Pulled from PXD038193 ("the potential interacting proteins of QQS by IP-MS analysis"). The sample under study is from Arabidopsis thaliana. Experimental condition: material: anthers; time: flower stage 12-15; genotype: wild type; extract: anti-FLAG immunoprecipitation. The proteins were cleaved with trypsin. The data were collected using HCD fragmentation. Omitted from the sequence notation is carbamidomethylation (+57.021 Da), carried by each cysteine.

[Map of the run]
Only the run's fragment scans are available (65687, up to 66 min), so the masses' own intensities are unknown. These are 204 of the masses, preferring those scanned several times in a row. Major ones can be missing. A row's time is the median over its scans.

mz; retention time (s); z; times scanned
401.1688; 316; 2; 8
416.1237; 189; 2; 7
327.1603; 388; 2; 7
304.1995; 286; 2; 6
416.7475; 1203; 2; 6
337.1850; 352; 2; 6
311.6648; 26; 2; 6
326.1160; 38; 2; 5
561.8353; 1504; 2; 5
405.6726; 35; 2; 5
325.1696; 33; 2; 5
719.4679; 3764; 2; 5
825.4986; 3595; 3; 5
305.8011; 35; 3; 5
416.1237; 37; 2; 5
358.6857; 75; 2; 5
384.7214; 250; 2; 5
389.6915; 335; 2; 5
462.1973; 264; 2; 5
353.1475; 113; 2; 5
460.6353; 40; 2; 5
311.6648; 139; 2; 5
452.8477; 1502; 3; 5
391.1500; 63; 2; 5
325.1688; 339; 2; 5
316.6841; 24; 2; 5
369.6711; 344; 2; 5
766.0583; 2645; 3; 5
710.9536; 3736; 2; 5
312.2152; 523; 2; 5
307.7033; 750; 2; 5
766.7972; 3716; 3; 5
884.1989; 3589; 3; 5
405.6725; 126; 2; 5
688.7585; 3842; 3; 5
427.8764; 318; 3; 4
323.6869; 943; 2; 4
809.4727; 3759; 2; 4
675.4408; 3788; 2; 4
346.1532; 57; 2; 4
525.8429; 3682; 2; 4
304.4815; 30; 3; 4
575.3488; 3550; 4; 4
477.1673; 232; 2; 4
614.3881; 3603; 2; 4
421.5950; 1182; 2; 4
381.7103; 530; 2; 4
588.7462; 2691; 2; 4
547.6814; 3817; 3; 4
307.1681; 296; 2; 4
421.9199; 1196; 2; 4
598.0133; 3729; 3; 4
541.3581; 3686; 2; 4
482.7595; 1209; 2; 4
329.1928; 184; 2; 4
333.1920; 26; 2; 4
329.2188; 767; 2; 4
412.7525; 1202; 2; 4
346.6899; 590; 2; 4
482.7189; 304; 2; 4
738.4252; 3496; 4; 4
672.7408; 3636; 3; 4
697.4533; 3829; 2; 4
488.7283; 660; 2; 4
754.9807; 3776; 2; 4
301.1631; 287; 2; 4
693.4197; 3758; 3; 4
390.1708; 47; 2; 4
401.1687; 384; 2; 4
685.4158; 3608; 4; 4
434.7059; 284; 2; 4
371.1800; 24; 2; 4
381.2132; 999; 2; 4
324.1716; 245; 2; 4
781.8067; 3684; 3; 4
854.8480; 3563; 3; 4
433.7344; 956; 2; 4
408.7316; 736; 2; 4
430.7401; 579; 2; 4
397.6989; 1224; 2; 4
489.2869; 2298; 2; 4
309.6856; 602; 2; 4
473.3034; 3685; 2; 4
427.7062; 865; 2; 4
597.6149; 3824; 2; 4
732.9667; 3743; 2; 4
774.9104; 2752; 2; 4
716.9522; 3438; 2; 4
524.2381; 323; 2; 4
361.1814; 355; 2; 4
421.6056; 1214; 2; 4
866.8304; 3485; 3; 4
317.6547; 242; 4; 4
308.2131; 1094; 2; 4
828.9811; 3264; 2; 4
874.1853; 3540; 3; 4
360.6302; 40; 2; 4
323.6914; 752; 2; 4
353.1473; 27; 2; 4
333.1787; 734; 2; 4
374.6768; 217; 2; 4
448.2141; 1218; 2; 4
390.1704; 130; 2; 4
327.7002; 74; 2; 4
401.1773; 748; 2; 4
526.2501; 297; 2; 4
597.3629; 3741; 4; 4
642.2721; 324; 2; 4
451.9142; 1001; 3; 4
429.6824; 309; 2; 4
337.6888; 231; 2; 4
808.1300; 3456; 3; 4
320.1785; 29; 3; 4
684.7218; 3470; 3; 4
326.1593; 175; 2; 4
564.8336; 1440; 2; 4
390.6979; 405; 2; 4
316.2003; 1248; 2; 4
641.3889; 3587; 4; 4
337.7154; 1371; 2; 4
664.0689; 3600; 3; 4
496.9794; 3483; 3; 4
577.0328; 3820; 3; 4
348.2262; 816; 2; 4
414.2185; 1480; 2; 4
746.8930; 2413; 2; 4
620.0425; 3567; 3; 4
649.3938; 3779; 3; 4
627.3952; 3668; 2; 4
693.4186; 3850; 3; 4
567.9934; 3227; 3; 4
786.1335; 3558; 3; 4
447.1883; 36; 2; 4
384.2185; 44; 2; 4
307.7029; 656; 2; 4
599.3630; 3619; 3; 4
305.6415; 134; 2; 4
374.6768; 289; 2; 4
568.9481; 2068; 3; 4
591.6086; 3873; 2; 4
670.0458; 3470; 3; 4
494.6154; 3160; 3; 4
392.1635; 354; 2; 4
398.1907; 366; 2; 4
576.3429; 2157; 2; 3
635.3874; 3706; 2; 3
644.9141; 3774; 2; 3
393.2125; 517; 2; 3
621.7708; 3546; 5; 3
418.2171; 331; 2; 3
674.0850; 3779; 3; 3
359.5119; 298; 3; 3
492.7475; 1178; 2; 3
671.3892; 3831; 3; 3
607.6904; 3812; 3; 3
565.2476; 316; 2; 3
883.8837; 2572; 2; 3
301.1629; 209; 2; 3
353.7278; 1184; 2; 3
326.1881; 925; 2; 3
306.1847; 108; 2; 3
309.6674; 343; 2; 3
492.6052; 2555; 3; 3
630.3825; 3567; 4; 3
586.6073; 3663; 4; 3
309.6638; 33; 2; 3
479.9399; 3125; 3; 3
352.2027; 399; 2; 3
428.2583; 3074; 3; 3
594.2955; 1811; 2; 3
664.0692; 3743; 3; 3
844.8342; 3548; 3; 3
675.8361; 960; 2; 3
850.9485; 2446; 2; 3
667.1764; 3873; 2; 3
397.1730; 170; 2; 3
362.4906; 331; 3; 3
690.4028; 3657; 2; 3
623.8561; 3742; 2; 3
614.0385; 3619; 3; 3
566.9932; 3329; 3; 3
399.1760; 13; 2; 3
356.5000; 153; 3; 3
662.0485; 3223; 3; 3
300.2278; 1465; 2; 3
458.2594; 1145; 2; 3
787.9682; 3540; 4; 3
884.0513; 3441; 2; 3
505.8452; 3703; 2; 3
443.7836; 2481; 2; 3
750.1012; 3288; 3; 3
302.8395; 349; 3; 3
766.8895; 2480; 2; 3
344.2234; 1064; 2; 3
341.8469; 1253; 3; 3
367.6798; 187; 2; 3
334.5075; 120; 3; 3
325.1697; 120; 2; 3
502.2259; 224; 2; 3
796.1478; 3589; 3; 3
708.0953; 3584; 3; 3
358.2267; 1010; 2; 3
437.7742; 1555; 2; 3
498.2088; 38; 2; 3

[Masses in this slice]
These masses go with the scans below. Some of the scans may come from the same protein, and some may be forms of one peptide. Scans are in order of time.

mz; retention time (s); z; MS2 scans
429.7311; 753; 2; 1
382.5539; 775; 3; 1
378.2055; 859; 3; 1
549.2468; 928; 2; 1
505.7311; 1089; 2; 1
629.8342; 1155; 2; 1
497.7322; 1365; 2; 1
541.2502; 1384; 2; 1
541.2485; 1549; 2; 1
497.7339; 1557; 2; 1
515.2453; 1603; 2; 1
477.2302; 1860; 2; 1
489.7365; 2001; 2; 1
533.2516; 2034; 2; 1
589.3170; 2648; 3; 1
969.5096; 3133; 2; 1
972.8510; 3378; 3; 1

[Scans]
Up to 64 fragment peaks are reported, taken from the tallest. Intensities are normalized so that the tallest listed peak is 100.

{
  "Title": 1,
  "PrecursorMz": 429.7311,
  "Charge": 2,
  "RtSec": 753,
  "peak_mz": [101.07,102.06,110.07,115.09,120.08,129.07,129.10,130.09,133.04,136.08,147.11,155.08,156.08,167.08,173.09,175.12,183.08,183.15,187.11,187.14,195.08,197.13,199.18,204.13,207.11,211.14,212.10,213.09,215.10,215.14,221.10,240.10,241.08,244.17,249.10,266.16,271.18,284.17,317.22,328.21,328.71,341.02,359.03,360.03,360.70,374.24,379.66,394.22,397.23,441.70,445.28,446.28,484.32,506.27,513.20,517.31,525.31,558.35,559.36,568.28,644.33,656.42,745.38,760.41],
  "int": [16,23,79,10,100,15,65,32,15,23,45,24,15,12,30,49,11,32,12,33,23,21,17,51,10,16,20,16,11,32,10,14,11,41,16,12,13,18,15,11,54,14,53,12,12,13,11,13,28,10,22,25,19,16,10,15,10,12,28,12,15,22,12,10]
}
Sequence: LTVDGEPK
Probability: 70%
Protein: MLP-like protein 168 (MLP168, Q9C7I3), if the peptide is right
Assigned peaks: y1 147.11, y2 244.17, y6 644.33, y7 745.38, b2 215.14, y1-H2O 129.10, y1-NH3 130.09, b2-H2O 197.13, a2 187.14, immonium E 102.06

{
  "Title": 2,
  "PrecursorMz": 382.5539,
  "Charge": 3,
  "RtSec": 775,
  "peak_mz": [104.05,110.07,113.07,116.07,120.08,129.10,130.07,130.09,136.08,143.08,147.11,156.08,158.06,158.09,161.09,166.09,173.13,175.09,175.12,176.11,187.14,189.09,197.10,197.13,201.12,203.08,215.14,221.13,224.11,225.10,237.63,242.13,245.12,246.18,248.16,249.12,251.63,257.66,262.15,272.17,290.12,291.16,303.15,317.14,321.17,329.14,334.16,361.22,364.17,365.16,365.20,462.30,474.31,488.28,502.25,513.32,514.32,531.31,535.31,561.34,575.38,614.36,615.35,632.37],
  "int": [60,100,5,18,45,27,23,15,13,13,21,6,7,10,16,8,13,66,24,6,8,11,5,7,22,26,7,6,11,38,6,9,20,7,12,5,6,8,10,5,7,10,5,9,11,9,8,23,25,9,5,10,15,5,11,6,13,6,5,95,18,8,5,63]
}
Sequence: HNLHIVGEVK
Probability: 98%
Protein: Arogenate dehydratase/prephenate dehydratase 2, chloroplastic (ADT2, Q9SSE7)
Assigned peaks: y1 147.11, y2 246.18, y5 531.31, b3 365.20, b4 502.25, b4^2+ 251.63, y1-H2O 129.10, y1-NH3 130.09, a2 224.11, immonium H 110.07

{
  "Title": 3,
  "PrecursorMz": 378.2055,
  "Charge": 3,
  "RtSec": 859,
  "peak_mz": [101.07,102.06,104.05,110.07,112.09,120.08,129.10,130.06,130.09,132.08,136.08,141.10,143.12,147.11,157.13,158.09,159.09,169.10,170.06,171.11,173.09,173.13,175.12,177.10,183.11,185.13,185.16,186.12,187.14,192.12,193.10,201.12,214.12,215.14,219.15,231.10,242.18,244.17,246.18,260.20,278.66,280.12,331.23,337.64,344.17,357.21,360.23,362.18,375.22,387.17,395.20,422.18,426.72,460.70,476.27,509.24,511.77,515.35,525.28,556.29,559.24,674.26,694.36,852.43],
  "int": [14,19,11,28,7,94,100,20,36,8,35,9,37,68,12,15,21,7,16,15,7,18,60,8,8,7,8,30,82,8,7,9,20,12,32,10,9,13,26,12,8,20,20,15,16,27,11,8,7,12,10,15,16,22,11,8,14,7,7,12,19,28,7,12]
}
Sequence: KIWNDTEVK
Probability: 99%
Protein: aspartate-semialdehyde dehydrogenase (AT9943_LOCUS1275, A0A7G2DQT5)
Assigned peaks: y1 147.11, y2 246.18, y3 375.22, y4 476.27, b2 242.18, y1-H2O 129.10, y1-NH3 130.09, y3-H2O 357.21, y6-H2O^2+ 344.17, b4-NH3 525.28, immonium E 102.06, immonium W 159.09

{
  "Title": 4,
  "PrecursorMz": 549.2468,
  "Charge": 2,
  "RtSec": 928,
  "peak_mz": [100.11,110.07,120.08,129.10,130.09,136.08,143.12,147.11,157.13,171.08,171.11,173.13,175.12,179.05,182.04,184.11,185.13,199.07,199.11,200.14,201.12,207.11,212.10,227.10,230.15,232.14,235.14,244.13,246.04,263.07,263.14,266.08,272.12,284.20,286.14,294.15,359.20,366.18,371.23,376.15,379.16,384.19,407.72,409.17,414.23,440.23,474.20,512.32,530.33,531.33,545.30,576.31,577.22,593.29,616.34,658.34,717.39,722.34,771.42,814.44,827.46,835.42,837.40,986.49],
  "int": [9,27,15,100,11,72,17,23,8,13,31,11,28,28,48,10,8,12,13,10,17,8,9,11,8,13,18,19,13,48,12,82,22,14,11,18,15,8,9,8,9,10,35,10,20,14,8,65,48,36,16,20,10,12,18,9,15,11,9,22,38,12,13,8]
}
Sequence: DM[Oxidation]IEAIDM[Oxidation]K
Probability: 90%
Protein: MLP-like protein 168 (MLP168, Q9C7I3)
Assigned peaks: y1 147.11, y2 294.15, y3 409.17, y5 593.29, y6 722.34, y7 835.42, b2 263.07, b3 376.15, y1-H2O 129.10, y1-NH3 130.09, y2-CH4SO 230.15, y6-CH4SO 658.34, y7-CH4SO 771.42, b2-CH4SO 199.07

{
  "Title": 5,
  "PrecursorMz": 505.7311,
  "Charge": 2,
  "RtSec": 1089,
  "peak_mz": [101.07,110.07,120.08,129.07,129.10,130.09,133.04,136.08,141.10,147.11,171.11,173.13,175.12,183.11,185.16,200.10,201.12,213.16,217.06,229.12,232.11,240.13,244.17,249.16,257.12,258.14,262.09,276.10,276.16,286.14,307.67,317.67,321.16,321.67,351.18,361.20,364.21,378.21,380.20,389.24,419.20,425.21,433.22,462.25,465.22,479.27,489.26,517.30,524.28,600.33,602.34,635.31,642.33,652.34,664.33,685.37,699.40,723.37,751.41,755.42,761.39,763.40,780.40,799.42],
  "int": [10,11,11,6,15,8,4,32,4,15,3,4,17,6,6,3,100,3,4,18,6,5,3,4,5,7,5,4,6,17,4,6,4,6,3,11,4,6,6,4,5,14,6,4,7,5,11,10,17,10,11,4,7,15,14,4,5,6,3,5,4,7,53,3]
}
Sequence: M[Oxidation]NM[Oxidation]IQWR
Probability: 90%
Protein: MLP-like protein 168 (MLP168, Q9C7I3)
Assigned peaks: y1 175.12, y2 361.20, y3 489.26, y4 602.34, b2 262.09, y5-CH4SO 685.37, y6-CH4SO 799.42, immonium Q 101.07
Probable co-eluting peptide: KNHVYLVM[Oxidation]GAIEK (3+), giving y1 147.11, y2 276.16, y3 389.24, b4 479.27, y5 517.30, y6 664.33, b6 755.42, y7 763.40

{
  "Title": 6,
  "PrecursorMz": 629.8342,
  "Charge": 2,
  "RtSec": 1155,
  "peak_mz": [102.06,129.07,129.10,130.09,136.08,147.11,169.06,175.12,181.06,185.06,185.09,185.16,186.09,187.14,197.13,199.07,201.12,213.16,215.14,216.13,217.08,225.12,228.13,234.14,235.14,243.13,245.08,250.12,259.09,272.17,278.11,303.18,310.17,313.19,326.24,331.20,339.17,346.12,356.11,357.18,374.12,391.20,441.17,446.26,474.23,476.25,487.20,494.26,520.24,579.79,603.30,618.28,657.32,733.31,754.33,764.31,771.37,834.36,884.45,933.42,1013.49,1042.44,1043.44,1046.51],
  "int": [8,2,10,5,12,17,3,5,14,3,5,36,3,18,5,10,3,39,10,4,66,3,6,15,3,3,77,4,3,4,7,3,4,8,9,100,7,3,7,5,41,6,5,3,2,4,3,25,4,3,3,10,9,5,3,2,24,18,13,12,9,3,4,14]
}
Sequence: IVIVTDGEEQR
Probability: 99%
Protein: aspartate-semialdehyde dehydrogenase (AT9943_LOCUS1275, A0A7G2DQT5)
Assigned peaks: y1 175.12, y2 303.18, y5 618.28, y6 733.31, y7 834.36, y8 933.42, y9 1046.51, b2 213.16, b3 326.24, a2 185.16, immonium E 102.06
Probable co-eluting peptide: DEEINYYPSK (2+), giving y1 147.11, y2 234.14, b2 245.08, y3 331.20, b3 374.12, b4 487.20, y4 494.26, y5 657.32, y6 771.37, y7 884.45, y8 1013.49

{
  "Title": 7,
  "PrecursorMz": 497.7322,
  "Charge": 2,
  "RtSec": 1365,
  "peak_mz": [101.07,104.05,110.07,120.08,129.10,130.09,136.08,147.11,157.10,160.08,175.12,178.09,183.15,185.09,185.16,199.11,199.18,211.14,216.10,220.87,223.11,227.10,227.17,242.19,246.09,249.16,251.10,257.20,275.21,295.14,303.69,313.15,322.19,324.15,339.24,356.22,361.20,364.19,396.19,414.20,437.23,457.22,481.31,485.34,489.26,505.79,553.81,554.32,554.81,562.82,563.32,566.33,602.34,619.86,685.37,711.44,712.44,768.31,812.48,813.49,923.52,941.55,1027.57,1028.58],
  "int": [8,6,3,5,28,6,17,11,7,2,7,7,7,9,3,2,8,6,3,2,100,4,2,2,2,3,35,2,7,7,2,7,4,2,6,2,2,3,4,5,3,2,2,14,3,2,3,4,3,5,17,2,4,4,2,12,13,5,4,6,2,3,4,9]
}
Against scan 5, the neutral mass is about 16.00 Da lighter. Shared peaks include scan 5's y1, y2, y3 and y4. Shifted by that mass: scan 5's b2 to 246.09.
Sequence: MNM[Oxidation]IQWR
Probability: 85%
Protein: MLP-like protein 168 (MLP168, Q9C7I3)
Assigned peaks: y1 175.12, y2 361.20, y3 489.26, y4 602.34, b2 246.09, immonium Q 101.07, immonium M 104.05
Probable co-eluting peptide: SYLPSQTPEPLKK (3+), giving y1 147.11, b2 251.10, y2 275.21, b3 364.19, y4 485.34, y6 711.44, y7 812.48, y9 1027.57

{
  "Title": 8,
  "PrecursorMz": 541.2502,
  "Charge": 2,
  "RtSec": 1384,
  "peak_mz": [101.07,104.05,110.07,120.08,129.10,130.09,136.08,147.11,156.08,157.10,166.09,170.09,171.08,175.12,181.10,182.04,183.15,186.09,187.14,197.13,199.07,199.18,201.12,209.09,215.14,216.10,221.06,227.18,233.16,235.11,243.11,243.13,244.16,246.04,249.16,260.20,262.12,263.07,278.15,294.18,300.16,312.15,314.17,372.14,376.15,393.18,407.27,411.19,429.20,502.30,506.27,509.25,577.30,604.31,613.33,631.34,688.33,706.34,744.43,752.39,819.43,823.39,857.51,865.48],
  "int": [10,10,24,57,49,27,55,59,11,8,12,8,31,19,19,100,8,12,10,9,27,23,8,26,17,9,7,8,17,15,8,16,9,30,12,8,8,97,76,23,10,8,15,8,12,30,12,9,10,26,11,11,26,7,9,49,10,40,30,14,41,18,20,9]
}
Compared with scan 4, this peptide measures about 15.99 Da lighter. Shared peaks include scan 4's b2, b3 and y1. Moved by the same mass: scan 4's y2 to 278.15, y3 to 393.18, y5 to 577.30, y6 to 706.34, y7 to 819.43.
Sequence: DM[Oxidation]IEAIDMK
Probability: 99%
Protein: MLP-like protein 168 (MLP168, Q9C7I3)
Assigned peaks: y1 147.11, y2 278.15, y3 393.18, y4 506.27, y5 577.30, y6 706.34, y7 819.43, b2 263.07, b3 376.15, y1-H2O 129.10, y1-NH3 130.09, y6-H2O 688.33, b2-CH4SO 199.07, precursor-CH4SO^2+ 509.25, int AID 300.16, int IEA 314.17, int EAID 429.20, immonium M 104.05

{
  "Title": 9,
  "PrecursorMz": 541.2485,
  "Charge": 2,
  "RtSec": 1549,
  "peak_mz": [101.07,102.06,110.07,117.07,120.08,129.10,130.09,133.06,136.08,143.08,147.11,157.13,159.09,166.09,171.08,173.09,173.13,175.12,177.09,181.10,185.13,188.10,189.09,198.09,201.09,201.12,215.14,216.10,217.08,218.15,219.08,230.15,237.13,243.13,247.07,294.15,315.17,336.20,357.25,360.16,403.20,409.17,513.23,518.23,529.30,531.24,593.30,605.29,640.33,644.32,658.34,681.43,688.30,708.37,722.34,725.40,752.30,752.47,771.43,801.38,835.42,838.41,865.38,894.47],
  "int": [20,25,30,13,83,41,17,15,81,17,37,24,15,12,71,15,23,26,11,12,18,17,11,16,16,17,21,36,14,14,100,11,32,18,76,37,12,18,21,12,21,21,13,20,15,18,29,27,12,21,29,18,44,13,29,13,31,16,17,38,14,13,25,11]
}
Relative to scan 4, the neutral mass is about 16.00 Da lighter. Shared peaks include scan 4's y1, y2, y3, y5, y6 and y7. Shifted by that mass: that scan's b2 to 247.07, b3 to 360.16.
Sequence: DMIEAIDM[Oxidation]K
Probability: 99%
Protein: MLP-like protein 168 (MLP168, Q9C7I3)
Assigned peaks: y1 147.11, y2 294.15, y3 409.17, y5 593.30, y6 722.34, y7 835.42, b2 247.07, b3 360.16, y1-H2O 129.10, y1-NH3 130.09, y2-CH4SO 230.15, y6-CH4SO 658.34, y7-CH4SO 771.43, a2 219.08, immonium E 102.06

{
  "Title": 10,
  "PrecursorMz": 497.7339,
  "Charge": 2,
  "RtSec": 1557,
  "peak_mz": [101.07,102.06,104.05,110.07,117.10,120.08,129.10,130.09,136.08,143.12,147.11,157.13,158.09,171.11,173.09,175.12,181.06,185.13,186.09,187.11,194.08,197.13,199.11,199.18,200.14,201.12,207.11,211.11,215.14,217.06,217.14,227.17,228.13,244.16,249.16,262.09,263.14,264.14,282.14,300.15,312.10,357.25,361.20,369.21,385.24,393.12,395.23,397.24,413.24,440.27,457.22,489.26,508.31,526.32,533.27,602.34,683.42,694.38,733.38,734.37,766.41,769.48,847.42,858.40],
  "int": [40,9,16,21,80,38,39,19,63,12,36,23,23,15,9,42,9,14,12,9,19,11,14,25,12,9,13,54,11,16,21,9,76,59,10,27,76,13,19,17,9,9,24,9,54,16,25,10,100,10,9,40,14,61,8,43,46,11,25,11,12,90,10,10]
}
Same precursor as scan 7, but 3 min later. A modification may sit on another residue here, which would move the fragments between the two sites. Recurring here: scan 7's y1, y2, y3 and y4.
Sequence: M[Oxidation]NMIQWR
Probability: 99%
Protein: MLP-like protein 168 (MLP168, Q9C7I3)
Assigned peaks: y1 175.12, y2 361.20, y3 489.26, y4 602.34, y5 733.38, y6 847.42, b2 262.09, b3 393.12, y1-NH3 158.09, immonium Q 101.07, immonium M 104.05

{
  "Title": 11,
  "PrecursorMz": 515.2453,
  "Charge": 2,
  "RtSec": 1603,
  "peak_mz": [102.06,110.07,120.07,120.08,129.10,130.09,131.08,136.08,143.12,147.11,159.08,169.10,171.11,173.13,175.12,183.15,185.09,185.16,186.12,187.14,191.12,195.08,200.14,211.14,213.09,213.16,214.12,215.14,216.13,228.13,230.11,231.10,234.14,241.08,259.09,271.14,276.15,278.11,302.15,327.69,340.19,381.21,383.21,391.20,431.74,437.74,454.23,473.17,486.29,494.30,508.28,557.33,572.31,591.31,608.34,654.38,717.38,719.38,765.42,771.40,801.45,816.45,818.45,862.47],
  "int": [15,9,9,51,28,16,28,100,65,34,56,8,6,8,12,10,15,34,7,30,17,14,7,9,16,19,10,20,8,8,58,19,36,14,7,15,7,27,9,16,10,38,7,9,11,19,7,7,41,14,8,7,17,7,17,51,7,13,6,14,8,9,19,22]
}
Sequence: EEYNIFSK
Probability: 99%
Protein: MLP-like protein 168 (MLP168, Q9C7I3)
Assigned peaks: y1 147.11, y2 234.14, y3 381.21, y4 494.30, y5 608.34, y6 771.40, b2 259.09, y1-H2O 129.10, y1-NH3 130.09, y2-H2O 216.13, y5-NH3 591.31, b2-H2O 241.08, a1 102.06, a2 231.10, int YNI 391.20, immonium F 120.08, immonium Y 136.08

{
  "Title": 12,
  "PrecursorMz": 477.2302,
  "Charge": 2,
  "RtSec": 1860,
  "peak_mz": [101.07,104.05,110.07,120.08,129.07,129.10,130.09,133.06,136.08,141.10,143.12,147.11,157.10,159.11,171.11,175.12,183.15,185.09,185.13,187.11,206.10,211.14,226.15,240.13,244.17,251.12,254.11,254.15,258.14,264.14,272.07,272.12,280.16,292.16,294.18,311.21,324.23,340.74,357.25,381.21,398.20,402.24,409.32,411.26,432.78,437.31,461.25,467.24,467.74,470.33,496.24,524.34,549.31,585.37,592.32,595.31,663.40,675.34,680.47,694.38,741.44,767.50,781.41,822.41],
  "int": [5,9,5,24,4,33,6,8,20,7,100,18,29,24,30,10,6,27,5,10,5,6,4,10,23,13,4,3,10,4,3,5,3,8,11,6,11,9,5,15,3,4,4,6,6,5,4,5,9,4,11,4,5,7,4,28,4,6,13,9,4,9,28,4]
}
Sequence: MFVDWQK
Probability: 90%
Protein: aspartate-semialdehyde dehydrogenase (AT9943_LOCUS1275, A0A7G2DQT5)
Assigned peaks: y1 147.11, y3 461.25, y5 675.34, y6 822.41, y1-H2O 129.10, y1-NH3 130.09, y2-NH3 258.14, a2 251.12, immonium Q 101.07, immonium M 104.05, immonium F 120.08
Probable co-eluting peptide: GLSVVDSFK (2+), giving b2 171.11, y2 294.18, y3 381.21, y4 496.24, y5 595.31, y6 694.38, y7 781.41

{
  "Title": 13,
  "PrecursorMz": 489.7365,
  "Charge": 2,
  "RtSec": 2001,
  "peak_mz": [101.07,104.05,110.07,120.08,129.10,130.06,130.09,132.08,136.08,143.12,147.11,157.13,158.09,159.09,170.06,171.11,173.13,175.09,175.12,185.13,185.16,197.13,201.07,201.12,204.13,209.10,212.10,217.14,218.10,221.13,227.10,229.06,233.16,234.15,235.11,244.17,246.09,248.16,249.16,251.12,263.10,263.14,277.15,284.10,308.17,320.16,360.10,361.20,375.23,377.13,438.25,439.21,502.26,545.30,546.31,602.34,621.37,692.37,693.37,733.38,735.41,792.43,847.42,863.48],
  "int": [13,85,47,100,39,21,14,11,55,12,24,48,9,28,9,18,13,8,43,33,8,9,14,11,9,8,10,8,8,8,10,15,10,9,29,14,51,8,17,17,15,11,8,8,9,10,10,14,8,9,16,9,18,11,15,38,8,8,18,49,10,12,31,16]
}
Compared with scan 7, the neutral mass is about 15.99 Da lighter. Recurring here: scan 7's b2, y1, y2 and y4.
Sequence: MNMIQWR
Probability: 95%
Protein: MLP-like protein 168 (MLP168, Q9C7I3)
Assigned peaks: y1 175.12, y2 361.20, y4 602.34, y5 733.38, y6 847.42, b2 246.09, b3 377.13, y1-NH3 158.09, b2-NH3 229.06, b3-NH3 360.10, a2 218.10, immonium Q 101.07, immonium M 104.05, immonium W 159.09

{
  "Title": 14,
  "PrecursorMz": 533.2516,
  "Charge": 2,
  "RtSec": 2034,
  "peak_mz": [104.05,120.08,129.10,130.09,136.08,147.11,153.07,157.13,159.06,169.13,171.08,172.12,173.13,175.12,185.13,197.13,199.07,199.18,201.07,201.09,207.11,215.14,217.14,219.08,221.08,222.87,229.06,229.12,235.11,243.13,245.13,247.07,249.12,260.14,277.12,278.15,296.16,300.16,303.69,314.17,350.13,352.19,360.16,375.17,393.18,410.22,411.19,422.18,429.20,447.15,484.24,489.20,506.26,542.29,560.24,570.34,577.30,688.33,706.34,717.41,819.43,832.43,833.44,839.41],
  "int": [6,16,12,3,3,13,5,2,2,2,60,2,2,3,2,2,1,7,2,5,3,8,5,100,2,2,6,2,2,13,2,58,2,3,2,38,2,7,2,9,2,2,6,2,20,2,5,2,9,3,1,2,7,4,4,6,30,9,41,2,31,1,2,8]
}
Relative to scan 9, the neutral mass is about 15.99 Da lighter. Recurring here: that scan's b2, b3 and y1. Shifted by that mass: scan 9's y2 to 278.15, y3 to 393.18, y5 to 577.30, y6 to 706.34, y7 to 819.43.
Sequence: DMIEAIDMK
Probability: 99%
Protein: MLP-like protein 168 (MLP168, Q9C7I3)
Assigned peaks: y1 147.11, y2 278.15, y3 393.18, y4 506.26, y5 577.30, y6 706.34, y7 819.43, y7^2+ 410.22, b2 247.07, b3 360.16, b4 489.20, b5 560.24, y1-H2O 129.10, y1-NH3 130.09, y2-H2O 260.14, y3-H2O 375.17, y6-H2O 688.33, b2-H2O 229.06, a2 219.08, int AI-CO 157.13, int AI 185.13, int EA 201.09, int IE-CO 215.14, int MI-CO 217.14, int ID 229.12, int IE 243.13, int MI 245.13, int IEA-H2O 296.16, int AID 300.16, int IEA 314.17, int EAID 429.20, immonium M 104.05

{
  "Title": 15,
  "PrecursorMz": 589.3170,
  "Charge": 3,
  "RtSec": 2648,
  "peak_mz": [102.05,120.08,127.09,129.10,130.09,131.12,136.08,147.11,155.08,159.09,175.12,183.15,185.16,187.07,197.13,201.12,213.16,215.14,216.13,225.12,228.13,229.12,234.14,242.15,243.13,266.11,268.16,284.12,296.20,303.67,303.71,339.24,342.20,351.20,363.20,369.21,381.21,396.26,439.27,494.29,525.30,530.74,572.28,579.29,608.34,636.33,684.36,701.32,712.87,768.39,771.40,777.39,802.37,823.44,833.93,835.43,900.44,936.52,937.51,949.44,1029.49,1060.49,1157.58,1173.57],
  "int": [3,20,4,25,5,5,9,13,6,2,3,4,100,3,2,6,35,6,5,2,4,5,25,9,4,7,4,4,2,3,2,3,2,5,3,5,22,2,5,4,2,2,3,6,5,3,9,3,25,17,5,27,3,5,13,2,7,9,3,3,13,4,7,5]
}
Against scan 11, the neutral mass is about 736.45 Da heavier. The peaks in common include scan 11's y1, y2, y3, y4, y5 and y6.
Sequence: VLEGPLKEEYNIFSK
Probability: 99%
Protein: MLP-like protein 168 (MLP168, Q9C7I3)
Assigned peaks: y1 147.11, y2 234.14, y3 381.21, y4 494.29, y5 608.34, y6 771.40, y7 900.44, y8 1029.49, y9 1157.58, y9^2+ 579.29, y11^2+ 684.36, y12^2+ 712.87, y13^2+ 777.39, y14^2+ 833.93, b2 213.16, b3 342.20, y1-H2O 129.10, y1-NH3 130.09, y2-H2O 216.13, y3-H2O 363.20, y13-H2O^2+ 768.39, a2 185.16, int GP-CO 127.09, int GP 155.08, int EG 187.07, int LE-CO 215.14, int LE-H2O 225.12, int NI 228.13, int LE 243.13, int EGP-H2O 266.11, int GPL 268.16, int EGP 284.12, int PLK 339.24, int GPLK 396.26, immonium E 102.05, immonium F 120.08, immonium Y 136.08

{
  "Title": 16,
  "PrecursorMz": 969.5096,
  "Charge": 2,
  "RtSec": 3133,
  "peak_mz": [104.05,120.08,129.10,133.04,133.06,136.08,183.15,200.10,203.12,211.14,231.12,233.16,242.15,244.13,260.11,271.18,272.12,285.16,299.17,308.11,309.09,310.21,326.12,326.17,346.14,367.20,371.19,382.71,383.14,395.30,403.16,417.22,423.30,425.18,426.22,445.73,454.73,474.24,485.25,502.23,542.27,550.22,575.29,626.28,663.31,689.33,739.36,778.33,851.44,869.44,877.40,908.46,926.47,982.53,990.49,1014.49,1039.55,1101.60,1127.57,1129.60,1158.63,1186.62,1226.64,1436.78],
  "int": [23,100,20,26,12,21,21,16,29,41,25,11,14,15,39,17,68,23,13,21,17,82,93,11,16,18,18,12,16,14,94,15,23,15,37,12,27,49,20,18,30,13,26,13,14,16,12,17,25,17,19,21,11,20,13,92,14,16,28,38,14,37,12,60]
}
Sequence: MVDGVPLVIPEVNPEAMK
Probability: 99%
Protein: aspartate-semialdehyde dehydrogenase (AT9943_LOCUS1275, A0A7G2DQT5)
Assigned peaks: y5 575.29, y6 689.33, y9 1014.49, y10 1127.57, y11 1226.64, y13 1436.78, b2 231.12, b3 346.14, b4 403.16, b5 502.23, y1-H2O 129.10, a2 203.12, a5 474.24, int VDG 272.12, int VPL 310.21, int PEV 326.17, int VDGV 371.19, int PLVI 423.30, immonium M 104.05

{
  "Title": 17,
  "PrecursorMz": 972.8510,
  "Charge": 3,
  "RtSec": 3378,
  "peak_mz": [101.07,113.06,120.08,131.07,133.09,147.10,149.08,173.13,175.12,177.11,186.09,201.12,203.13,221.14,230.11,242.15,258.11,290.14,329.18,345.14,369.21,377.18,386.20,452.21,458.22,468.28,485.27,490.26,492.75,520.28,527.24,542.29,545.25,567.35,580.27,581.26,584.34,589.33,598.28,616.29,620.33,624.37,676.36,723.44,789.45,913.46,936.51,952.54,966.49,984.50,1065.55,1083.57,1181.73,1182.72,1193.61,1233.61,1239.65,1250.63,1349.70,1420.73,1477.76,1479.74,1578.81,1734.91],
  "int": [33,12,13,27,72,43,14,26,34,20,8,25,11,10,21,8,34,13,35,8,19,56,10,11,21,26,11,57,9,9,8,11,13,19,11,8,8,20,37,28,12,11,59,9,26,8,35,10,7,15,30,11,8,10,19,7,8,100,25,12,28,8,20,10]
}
Sequence: SLQESAPSLAVVGVTGAVGQEFLSVLSDR
Probability: 99%
Protein: aspartate-semialdehyde dehydrogenase (AT9943_LOCUS1275, A0A7G2DQT5)
Assigned peaks: y1 175.12, y2 290.14, y3 377.18, y4 490.26, y5 589.33, y6 676.36, y7 789.45, y8 936.51, y9 1065.55, y10 1193.61, y11 1250.63, y12 1349.70, y13 1420.73, y14 1477.76, y15 1578.81, b2 201.12, b3 329.18, b4 458.22, b5 545.25, b6 616.29, b9 913.46, b10 984.50, b11 1083.57, b13 1239.65, y11-NH3 1233.61, b6-H2O 598.28, b10-H2O 966.49, a2 173.13, int GQ 186.09, int TGA 230.11, int LQ 242.15, int QE 258.11, int QES 345.14, int APSL 369.21, int PSLAV 468.28, int PSLAVV 567.35, immonium Q 101.07, immonium F 120.08

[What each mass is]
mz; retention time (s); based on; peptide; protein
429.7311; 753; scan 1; LTVDGEPK (uncertain); MLP168, if the peptide is right
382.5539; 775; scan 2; HNLHIVGEVK; ADT2
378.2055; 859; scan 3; KIWNDTEVK; aspartate-semialdehyde dehydrogenase (A0A7G2DQT5)
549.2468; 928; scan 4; DM[Oxidation]IEAIDM[Oxidation]K; MLP168
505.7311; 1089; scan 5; M[Oxidation]NM[Oxidation]IQWR; MLP168
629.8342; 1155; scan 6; IVIVTDGEEQR; aspartate-semialdehyde dehydrogenase (A0A7G2DQT5)
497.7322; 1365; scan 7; MNM[Oxidation]IQWR; MLP168
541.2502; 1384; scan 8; DM[Oxidation]IEAIDMK; MLP168
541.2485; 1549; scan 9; DMIEAIDM[Oxidation]K; MLP168
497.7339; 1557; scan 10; M[Oxidation]NMIQWR; MLP168
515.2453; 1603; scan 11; EEYNIFSK; MLP168
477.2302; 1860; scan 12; MFVDWQK; aspartate-semialdehyde dehydrogenase (A0A7G2DQT5)
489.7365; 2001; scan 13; MNMIQWR; MLP168
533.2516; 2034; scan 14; DMIEAIDMK; MLP168
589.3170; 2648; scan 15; VLEGPLKEEYNIFSK; MLP168
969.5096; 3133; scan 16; MVDGVPLVIPEVNPEAMK; aspartate-semialdehyde dehydrogenase (A0A7G2DQT5)
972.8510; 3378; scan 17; SLQESAPSLAVVGVTGAVGQEFLSVLSDR; aspartate-semialdehyde dehydrogenase (A0A7G2DQT5)

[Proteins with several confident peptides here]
- Scans 3, 6, 12, 16 and 17: 5 peptides of aspartate-semialdehyde dehydrogenase (AT9943_LOCUS1275, A0A7G2DQT5). These scans cover residues 48-54, 200-210, 297-325, 400-417 and 525-533 of its 639 residues.
- Scans 4, 5, 7, 8, 9, 10, 11, 13, 14 and 15: 4 peptides of MLP-like protein 168 (MLP168, Q9C7I3). These scans cover residues 68-98 of its 151 residues. Scan 1 may belong here too.